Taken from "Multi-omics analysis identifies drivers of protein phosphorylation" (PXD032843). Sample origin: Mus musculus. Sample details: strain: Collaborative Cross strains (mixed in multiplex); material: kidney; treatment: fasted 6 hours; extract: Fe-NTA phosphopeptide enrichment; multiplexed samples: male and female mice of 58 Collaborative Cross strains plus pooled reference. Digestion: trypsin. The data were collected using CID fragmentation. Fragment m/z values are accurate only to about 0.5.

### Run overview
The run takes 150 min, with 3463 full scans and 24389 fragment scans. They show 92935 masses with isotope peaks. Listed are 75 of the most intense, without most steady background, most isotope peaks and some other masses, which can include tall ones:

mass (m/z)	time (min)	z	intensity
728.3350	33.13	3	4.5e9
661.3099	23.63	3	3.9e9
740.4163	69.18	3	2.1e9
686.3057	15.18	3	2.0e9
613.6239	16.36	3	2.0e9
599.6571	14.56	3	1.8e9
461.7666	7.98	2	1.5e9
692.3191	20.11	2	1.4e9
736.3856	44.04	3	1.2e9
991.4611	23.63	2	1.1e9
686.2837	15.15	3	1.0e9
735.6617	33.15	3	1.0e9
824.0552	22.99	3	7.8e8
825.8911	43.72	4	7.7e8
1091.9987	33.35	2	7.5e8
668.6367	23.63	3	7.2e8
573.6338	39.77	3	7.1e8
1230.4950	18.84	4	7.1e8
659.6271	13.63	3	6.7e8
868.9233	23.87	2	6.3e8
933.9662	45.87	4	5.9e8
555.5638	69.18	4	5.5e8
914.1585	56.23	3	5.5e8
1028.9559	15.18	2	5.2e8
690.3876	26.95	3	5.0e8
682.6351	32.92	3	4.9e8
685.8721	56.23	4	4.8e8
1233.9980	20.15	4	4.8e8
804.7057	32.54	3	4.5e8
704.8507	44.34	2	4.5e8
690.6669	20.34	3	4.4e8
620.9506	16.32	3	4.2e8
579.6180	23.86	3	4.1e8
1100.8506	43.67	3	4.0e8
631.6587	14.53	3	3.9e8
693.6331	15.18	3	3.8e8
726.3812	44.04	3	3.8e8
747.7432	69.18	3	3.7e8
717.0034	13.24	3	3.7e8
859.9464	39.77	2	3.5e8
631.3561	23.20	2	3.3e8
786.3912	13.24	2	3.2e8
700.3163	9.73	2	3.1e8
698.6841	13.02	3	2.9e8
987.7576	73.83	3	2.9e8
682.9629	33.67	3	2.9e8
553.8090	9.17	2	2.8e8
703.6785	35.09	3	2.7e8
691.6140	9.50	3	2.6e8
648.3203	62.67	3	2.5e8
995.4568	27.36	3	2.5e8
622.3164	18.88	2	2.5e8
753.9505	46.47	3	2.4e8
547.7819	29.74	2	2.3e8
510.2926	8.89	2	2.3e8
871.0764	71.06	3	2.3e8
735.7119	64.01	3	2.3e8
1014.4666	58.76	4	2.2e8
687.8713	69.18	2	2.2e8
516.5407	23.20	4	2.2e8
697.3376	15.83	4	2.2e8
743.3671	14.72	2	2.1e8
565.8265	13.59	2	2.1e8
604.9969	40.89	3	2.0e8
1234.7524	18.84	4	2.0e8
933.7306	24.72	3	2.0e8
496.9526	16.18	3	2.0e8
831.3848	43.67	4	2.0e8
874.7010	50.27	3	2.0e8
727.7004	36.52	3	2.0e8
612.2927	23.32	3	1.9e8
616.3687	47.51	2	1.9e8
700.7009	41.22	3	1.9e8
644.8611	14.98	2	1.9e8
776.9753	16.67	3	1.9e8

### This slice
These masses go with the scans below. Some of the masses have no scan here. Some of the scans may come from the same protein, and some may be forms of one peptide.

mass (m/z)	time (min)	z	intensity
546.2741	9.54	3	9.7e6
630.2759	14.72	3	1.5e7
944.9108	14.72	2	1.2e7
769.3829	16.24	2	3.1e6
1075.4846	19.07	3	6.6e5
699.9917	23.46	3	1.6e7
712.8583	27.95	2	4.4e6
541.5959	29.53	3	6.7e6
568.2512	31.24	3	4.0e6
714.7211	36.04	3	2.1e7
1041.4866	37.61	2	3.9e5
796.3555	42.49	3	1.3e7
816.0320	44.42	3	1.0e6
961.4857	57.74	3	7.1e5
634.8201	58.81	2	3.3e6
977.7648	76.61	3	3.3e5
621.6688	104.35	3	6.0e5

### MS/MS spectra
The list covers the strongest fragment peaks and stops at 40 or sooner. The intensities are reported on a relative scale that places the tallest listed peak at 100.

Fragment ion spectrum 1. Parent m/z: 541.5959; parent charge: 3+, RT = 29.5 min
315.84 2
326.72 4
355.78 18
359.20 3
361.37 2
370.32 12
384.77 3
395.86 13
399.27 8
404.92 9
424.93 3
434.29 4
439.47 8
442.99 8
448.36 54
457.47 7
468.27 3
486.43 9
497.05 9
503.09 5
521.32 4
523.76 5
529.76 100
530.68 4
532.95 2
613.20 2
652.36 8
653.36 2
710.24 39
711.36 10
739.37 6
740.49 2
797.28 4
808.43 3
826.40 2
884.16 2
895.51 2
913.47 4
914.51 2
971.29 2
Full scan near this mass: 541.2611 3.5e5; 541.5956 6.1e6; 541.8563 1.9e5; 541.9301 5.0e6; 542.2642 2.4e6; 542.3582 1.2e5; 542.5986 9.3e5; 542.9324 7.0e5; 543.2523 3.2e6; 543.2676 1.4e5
Ions assigned:
359.20	y3
613.20	y5
710.24	y6
355.78	y6^2
797.28	y7
399.27	y7^2
971.29	y9
486.43	y9^2
652.36	b3
739.37	b4
370.32	b4^2
826.40	b5
913.47	b6
521.32	b2-18
808.43	b5-18
448.36	b6-18^2
653.36	b3 isotope
711.36	y6 isotope
740.49	b4 isotope
914.51	b6 isotope
Putative peptide: [TMTpro]-SFISSSPSS[Phospho]PSR
Probability: 75%
Competing matches: [TMTpro]-SFISSSPS[Phospho]SPSR (prob. 15%); [TMTpro]-SFISSSPSSPS[Phospho]R (prob. 10%)
The peaks do not settle the modification site.

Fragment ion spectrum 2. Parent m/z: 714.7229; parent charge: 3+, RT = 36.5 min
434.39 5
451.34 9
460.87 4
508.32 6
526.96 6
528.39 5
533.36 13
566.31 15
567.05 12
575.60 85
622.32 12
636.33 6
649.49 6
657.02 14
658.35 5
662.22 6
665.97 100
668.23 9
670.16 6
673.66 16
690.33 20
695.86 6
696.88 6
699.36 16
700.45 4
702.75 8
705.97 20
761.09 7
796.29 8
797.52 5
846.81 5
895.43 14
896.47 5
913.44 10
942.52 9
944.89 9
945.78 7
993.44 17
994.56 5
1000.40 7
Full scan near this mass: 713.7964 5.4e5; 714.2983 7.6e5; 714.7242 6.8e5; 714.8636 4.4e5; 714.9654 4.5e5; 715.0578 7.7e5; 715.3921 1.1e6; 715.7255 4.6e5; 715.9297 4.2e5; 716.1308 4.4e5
Ions assigned:
622.32	y5
526.96	y9^2
575.60	y10^2
673.66	y12^2
434.39	b1
533.36	b2
993.44	b6
657.02	b15^3
508.32	y4-17
699.36	b4-98
895.43	b6-98
662.22	b10-98^2
700.45	b4-98 isotope
896.47	b6-98 isotope
994.56	b6 isotope
Putative peptide: [TMTpro]-EVPS[Phospho]PVPPPHVPPRPR
Probability: 99%

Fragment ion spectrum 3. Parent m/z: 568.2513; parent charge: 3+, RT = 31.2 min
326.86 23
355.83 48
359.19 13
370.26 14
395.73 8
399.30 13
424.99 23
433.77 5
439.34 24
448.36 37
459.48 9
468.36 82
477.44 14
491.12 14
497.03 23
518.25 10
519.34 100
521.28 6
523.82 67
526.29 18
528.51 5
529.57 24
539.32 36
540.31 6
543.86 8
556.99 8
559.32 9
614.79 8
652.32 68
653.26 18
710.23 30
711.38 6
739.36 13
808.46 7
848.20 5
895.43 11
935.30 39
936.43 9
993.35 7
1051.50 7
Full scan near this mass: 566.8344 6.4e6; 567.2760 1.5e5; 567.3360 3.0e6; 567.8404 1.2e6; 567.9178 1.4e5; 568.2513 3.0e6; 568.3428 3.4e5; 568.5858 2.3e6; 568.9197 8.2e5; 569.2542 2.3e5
Ions assigned:
359.19	y3
710.23	y6
355.83	y6^2
439.34	y7^2
1051.50	y9
539.32	b2
652.32	b3
326.86	b3^2
739.36	b4
370.26	b4^2
993.35	b6
433.77	y8-98^2
477.44	y9-98^2
521.28	b2-18
808.46	b5-18
895.43	b6-98
448.36	b6-98^2
497.03	b7-98^2 or b6^2
526.29	y9^2 or y4
653.26	b3 isotope
Putative peptide: [TMTpro]-SFISSS[Phospho]PSS[Phospho]PSR
Probability: 55%
Competing matches: [TMTpro]-SFISS[Phospho]SPSS[Phospho]PSR (prob. 20%); [TMTpro]-SFISSS[Phospho]PSSPS[Phospho]R (prob. 5%); [TMTpro]-SFISSS[Phospho]PS[Phospho]SPSR (prob. 5%)
The peaks do not settle the modification site.

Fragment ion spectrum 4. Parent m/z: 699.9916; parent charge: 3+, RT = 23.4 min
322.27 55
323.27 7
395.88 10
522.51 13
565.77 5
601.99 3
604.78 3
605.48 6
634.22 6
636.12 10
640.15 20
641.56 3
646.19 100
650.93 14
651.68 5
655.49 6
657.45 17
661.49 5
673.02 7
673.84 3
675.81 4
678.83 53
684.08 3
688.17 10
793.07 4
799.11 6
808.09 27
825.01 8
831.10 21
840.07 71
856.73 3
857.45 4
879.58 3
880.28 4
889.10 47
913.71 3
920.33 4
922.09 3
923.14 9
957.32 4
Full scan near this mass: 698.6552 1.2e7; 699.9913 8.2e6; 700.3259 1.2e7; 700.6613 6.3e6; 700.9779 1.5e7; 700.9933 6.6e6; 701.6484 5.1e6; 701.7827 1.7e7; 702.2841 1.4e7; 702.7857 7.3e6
Ions assigned:
322.27	y2
957.32	y9
634.22	b3
395.88	b4^2
831.10	b13^2
889.10	b14^2
684.08	y13-98^2
522.51	b7-98^2
565.77	b8-98^2
840.07	b14-98^2
913.71	b15-98^2
Putative peptide: [TMTpro]-SLERPSS[Phospho]SASM[Oxidation]AGDFR
Probability: 75%
Competing matches: [TMTpro]-SLERPS[Phospho]SSASM[Oxidation]AGDFR (prob. 10%); [TMTpro]-SLERPSSS[Phospho]ASM[Oxidation]AGDFR (prob. 5%); [TMTpro]-SLERPSSSAS[Phospho]M[Oxidation]AGDFR (prob. 5%)
The peaks do not settle the modification site.

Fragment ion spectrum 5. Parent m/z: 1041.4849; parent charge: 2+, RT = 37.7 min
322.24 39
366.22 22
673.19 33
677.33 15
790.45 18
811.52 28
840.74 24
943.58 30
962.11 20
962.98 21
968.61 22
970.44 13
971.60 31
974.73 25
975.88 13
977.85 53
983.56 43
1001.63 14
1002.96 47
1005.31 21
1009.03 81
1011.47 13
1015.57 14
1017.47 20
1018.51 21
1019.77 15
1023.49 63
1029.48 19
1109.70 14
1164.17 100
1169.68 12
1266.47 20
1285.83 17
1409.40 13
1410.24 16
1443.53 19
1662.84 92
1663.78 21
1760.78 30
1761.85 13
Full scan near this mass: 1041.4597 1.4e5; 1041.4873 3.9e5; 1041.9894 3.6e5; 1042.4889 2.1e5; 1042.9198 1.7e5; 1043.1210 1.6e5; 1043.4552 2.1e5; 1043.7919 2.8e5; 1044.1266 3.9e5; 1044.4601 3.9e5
Ions assigned:
322.24	y2
790.45	b4
974.73	b6
1760.78	b14
1662.84	b14-98
975.88	b6 isotope
1663.78	b14-98 isotope
1761.85	b14 isotope
Putative peptide: [TMTpro]-SLERPSSS[Phospho]ASMAGDFR
Probability: 20%
Competing matches: [TMTpro]-SLERPSSSAS[Phospho]MAGDFR (prob. 20%); [TMTpro]-SLERPSS[Phospho]SASMAGDFR (prob. 10%); [TMTpro]-SLERPS[Phospho]SSASMAGDFR (prob. 5%)
The peaks do not settle the modification site.

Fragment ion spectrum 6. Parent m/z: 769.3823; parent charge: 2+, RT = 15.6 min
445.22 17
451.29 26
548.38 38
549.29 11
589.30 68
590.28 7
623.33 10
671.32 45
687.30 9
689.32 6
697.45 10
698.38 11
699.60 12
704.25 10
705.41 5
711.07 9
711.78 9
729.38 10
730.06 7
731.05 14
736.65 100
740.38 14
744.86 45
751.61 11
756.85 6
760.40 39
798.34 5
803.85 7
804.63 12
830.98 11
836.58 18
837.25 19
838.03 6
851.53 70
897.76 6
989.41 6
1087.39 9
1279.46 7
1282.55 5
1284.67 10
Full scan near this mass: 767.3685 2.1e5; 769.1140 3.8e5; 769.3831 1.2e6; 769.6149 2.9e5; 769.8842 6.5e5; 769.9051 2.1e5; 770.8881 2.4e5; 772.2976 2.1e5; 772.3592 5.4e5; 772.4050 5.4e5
Ions assigned:
451.29	y1
623.33	y3
851.53	y5
687.30	b3
1087.39	b7
548.38	y2-18
589.30	b3-98
989.41	b7-98
760.40	p-18^2
549.29	y2-18 isotope
590.28	b3-98 isotope
Putative peptide: [TMTpro]-SNT[Phospho]PMGDK[TMTpro]
Probability: 60%
Competing matches: [TMTpro]-S[Phospho]NTPMGDK[TMTpro] (prob. 25%)
The peaks do not settle the modification site.

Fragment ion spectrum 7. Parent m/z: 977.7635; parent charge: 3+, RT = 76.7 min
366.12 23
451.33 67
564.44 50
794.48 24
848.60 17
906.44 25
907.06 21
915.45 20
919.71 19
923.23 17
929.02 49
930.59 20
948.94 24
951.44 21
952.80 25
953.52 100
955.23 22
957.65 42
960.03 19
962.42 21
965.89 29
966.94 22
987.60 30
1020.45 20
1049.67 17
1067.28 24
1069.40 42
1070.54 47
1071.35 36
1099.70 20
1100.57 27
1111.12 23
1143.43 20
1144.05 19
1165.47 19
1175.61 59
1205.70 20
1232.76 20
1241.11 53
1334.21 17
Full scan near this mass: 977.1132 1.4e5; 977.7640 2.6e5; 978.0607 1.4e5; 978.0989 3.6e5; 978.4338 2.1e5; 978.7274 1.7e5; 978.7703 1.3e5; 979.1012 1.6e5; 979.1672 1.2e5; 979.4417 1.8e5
Ions assigned:
451.33	y1
564.44	y2
794.48	y4
957.65	y5
907.06	y12^2
906.44	b13^2
1069.40	b15^2
1241.11	b18^2
1020.45	b15-98^2
1111.12	b16-18^2
1175.61	b17-18^2
Putative peptide: [TMTpro]-VGES[Phospho]DC[Carbamidomethyl]SDGEEDFYYTEIK[TMTpro]
Probability: 50%
Competing matches: [TMTpro]-VGESDC[Carbamidomethyl]S[Phospho]DGEEDFYYTEIK[TMTpro] (prob. 35%)
The peaks do not settle the modification site.

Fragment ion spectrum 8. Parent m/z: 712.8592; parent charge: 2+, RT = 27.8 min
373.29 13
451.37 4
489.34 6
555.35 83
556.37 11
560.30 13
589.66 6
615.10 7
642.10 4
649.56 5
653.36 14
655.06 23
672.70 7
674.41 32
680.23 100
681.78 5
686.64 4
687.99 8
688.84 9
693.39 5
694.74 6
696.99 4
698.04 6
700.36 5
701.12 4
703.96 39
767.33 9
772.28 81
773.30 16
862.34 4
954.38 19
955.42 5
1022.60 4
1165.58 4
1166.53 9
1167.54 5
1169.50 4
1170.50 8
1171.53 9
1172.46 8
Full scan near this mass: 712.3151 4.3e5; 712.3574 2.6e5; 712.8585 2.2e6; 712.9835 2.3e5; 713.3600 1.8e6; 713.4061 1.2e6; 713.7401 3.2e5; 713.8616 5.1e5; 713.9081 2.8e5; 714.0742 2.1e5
Ions assigned:
373.29	y3
653.36	y5
489.34	b2
560.30	b3
772.28	b5
555.35	y5-98
767.33	y7-98
703.96	p-18^2
556.37	y5-98 isotope
773.30	b5 isotope
Putative peptide: [TMTpro]-PSAPDLS[Phospho]PTR
Probability: 55%

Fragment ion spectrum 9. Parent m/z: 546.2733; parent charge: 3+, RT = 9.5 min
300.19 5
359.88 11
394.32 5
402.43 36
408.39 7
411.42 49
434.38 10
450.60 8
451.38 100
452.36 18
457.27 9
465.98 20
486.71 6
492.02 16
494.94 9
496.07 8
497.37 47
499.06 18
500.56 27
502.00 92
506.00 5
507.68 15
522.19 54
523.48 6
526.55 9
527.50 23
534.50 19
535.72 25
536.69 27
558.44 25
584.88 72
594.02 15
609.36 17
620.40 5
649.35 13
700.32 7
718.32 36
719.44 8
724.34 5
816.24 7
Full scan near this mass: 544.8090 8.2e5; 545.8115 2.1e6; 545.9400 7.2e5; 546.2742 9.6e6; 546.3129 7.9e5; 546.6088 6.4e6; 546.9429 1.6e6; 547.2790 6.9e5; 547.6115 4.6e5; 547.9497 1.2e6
Ions assigned:
451.38	y1
522.19	y2
609.36	y3
724.34	y4
411.42	y5^2
494.94	y6^2
649.35	b3
816.24	b4
457.27	b5^2
558.44	b7^2
718.32	b4-98
359.88	b4-98^2
408.39	b5-98^2
465.98	b6-98^2
584.88	b8-18^2
434.38	b1 or y1-17
594.02	b8^2 or y8-17^2
452.36	y1 isotope
719.44	b4-98 isotope
Putative peptide: [TMTpro]-ESQS[Phospho]PDSAK[TMTpro]
Probability: 70%
Competing matches: [TMTpro]-ES[Phospho]QSPDSAK[TMTpro] (prob. 30%)
The peaks do not settle the modification site.

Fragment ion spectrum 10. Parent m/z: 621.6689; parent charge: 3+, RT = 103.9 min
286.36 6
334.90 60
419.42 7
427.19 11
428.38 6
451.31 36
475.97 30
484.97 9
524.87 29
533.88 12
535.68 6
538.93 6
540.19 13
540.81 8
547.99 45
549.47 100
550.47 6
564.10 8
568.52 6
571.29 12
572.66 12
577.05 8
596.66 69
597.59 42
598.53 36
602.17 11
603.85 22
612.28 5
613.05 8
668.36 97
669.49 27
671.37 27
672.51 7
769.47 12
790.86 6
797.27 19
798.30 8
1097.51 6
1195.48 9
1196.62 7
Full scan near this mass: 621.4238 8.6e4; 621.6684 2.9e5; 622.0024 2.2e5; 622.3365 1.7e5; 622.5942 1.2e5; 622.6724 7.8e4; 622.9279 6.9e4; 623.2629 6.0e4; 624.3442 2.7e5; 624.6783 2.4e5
Ions assigned:
571.29	y5
286.36	y5^2
668.36	y6
334.90	y6^2
797.27	y7
547.99	y10^2
769.47	b4
533.88	b7^2
1195.48	b8
538.93	y10-18^2
671.37	b4-98
484.97	b7-98^2
524.87	b7-18^2
1097.51	b8-98
549.47	b8-98^2
669.49	y6 isotope
672.51	b4-98 isotope
798.30	y7 isotope
1196.62	b8 isotope
Putative peptide: [TMTpro]-ALS[Phospho]LPSLEPPGELR
Probability: 85%

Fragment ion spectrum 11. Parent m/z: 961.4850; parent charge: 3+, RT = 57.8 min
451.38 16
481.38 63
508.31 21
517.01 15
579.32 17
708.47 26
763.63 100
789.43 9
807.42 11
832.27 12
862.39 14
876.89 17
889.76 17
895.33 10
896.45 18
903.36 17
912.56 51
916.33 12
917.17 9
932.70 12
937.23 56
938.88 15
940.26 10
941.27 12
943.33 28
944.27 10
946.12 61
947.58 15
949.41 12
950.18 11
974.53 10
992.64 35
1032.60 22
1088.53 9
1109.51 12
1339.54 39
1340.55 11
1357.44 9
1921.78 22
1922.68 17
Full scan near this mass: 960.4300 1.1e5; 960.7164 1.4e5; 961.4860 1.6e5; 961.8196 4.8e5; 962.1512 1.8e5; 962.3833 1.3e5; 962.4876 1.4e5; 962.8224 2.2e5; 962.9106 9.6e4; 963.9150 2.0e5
Ions assigned:
451.38	y1
508.31	y2
579.32	y3
708.47	y4
807.42	y5
481.38	y7^2
1032.60	y8
517.01	y8^2
763.63	y13^2
862.39	y15^2
946.12	y16^2
992.64	b8
1357.44	b11
1921.78	b17
937.23	y16-18^2
974.53	b8-18
1339.54	b11-18
876.89	b16-98^2
912.56	b17-98^2
789.43	y5-18 or b6-17
1340.55	b11-18 isotope
1922.68	b17 isotope
Putative peptide: [TMTpro]-SQGGGDSVS[Phospho]PTPPEGLAPGVEAGK[TMTpro]
Probability: 80%

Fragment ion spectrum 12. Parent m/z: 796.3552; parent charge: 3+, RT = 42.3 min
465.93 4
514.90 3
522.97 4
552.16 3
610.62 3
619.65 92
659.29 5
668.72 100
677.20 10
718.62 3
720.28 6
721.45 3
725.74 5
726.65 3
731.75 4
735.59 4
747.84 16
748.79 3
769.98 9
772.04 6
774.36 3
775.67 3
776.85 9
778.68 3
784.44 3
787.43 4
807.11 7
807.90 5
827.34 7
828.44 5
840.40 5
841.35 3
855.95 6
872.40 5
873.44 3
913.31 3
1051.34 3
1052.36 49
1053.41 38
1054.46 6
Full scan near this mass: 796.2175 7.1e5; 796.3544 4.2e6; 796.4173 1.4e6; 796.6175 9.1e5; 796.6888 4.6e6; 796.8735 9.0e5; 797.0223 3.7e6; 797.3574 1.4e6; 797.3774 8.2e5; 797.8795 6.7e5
Ions assigned:
619.65	y10^2
668.72	y11^2
774.36	y13^2
855.95	y14^2
677.20	b4
840.40	b5
1052.36	b7
841.35	b5 isotope
1053.41	b7 isotope
Putative peptide: [TMTpro]-GAEDYPDPPLPHSYS[Phospho]SDR
Probability: 30%
Competing matches: [TMTpro]-GAEDYPDPPLPHSYSS[Phospho]DR (prob. 30%); [TMTpro]-GAEDYPDPPLPHS[Phospho]YSSDR (prob. 30%); [TMTpro]-GAEDYPDPPLPHSY[Phospho]SSDR (prob. 10%)
The peaks do not settle the modification site.

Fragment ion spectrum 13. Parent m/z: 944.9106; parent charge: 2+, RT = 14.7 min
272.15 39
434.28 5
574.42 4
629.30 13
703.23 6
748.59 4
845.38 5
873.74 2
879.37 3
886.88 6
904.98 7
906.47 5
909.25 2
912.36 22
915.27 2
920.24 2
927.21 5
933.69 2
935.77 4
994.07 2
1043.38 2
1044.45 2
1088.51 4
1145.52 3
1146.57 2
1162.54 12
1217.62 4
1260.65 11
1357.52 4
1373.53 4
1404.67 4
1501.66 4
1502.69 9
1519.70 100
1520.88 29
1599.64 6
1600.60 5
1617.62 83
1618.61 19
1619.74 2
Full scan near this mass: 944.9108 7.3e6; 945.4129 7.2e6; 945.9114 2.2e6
Ions assigned:
272.15	y2
629.30	y5
845.38	y7
1088.51	y9
1217.62	y10
434.28	b1
915.27	b5
1044.45	b6
1145.52	b7
1260.65	b8
1373.53	b9
1502.69	b10
1617.62	b11
1357.52	y12-98
574.42	b3-98
703.23	b4-98
1162.54	b8-98
1404.67	b10-98
1519.70	b11-98
1599.64	b11-18
1146.57	b7 isotope
1520.88	b11-98 isotope
1618.61	b11 isotope
Putative peptide: [TMTpro]-EAS[Phospho]ENETDIEDPR
Probability: 99%

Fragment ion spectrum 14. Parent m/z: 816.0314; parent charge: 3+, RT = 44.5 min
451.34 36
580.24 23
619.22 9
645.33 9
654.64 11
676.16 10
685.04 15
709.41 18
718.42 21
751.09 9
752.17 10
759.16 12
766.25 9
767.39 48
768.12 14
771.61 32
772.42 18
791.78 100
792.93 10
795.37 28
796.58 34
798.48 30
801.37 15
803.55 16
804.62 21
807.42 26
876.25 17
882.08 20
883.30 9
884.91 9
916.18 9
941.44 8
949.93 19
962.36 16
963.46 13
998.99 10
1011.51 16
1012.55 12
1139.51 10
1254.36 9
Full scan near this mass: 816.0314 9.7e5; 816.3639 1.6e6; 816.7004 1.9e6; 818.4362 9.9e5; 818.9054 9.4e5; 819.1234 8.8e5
Ions assigned:
451.34	y1
580.24	y2
709.41	y3
654.64	y8^2
718.42	y9^2
795.37	b4
1011.51	b6
1139.51	b7
685.04	b9^2
807.42	y4-17
645.33	y8-18^2
884.91	b13-98^2
767.39	a4
1012.55	b6 isotope
Putative peptide: [TMTpro]-DFDISEQNDS[Phospho]SDEEK[TMTpro]
Probability: 55%
Competing matches: [TMTpro]-DFDISEQNDSS[Phospho]DEEK[TMTpro] (prob. 45%)
The peaks do not settle the modification site.

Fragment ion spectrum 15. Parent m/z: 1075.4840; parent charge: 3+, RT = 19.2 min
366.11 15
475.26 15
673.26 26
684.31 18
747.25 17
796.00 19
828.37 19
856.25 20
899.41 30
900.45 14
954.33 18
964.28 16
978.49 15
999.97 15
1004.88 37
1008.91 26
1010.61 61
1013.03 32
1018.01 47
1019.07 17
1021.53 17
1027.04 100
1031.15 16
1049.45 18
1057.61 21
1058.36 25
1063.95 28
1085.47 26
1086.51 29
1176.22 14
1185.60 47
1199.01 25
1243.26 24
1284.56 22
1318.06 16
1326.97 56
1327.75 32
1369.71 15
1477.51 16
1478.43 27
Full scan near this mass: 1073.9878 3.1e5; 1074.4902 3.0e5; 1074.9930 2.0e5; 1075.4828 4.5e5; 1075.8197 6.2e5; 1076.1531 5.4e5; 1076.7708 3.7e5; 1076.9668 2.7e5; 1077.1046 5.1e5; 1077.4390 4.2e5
Ions assigned:
828.37	y8
899.41	y9
1085.47	y11
1326.97	y29^2
856.25	b5
1013.03	b19^2
1199.01	b23^2
475.26	b2-98
954.33	b18-18^2
964.28	b19-98^2
1021.53	b20-98^2
900.45	y9 isotope
Putative peptide: [TMTpro]-TS[Phospho]PADHGGSVGSESGGSAVDSVAGEHSVSGR
Probability: 45%

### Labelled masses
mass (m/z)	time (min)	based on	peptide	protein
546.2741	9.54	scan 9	[TMTpro]-ESQS[Phospho]PDSAK[TMTpro] (site uncertain)	a variant or close relative of Sorbs2
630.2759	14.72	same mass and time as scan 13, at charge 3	[TMTpro]-EAS[Phospho]ENETDIEDPR	Syne2
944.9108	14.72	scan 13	[TMTpro]-EAS[Phospho]ENETDIEDPR	Syne2
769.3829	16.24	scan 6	[TMTpro]-SNT[Phospho]PMGDK[TMTpro] (site uncertain)	Ubr4
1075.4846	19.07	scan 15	[TMTpro]-TS[Phospho]PADHGGSVGSESGGSAVDSVAGEHSVSGR (only a guess)	Ubr4, if the peptide is right
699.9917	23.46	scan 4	[TMTpro]-SLERPSS[Phospho]SASM[Oxidation]AGDFR (site uncertain)	Sorbs2 (or a close relative)
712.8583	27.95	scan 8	[TMTpro]-PSAPDLS[Phospho]PTR (uncertain)	Sorbs2 (or a close relative), if the peptide is right
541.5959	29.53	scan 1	[TMTpro]-SFISSSPSS[Phospho]PSR (site uncertain)	Sorbs2 (or a close relative)
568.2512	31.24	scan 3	[TMTpro]-SFISSS[Phospho]PSS[Phospho]PSR (site uncertain)	Sorbs2 (or a close relative)
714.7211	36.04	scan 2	[TMTpro]-EVPS[Phospho]PVPPPHVPPRPR	Sorbs2 (or a close relative)
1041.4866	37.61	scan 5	[TMTpro]-SLERPSSS[Phospho]ASMAGDFR (only a guess)	Sorbs2 (or a close relative), if the peptide is right
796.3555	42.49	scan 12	[TMTpro]-GAEDYPDPPLPHSYS[Phospho]SDR (site uncertain)	Sorbs2 (or a close relative)
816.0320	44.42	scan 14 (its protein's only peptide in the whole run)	[TMTpro]-DFDISEQNDS[Phospho]SDEEK[TMTpro] (site uncertain)	Dnajc1 (rests on one peptide)
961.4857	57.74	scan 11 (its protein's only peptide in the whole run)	[TMTpro]-SQGGGDSVS[Phospho]PTPPEGLAPGVEAGK[TMTpro] (uncertain)	Abr, if the peptide is right (rests on one peptide)
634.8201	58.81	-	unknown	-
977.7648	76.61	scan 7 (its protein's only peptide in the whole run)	[TMTpro]-VGES[Phospho]DC[Carbamidomethyl]SDGEEDFYYTEIK[TMTpro] (site uncertain)	Znf704 (rests on one peptide)
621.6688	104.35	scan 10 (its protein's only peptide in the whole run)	[TMTpro]-ALS[Phospho]LPSLEPPGELR	Dok3 (rests on one peptide)

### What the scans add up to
- Scans 1, 2, 3, 4, 9 and 12: 5 peptides of Isoform 2 of Sorbin and SH3 domain-containing protein 2 (Sorbs2, Q3UTJ2-2) or of its close relatives. Scans 5 and 8 may belong here too.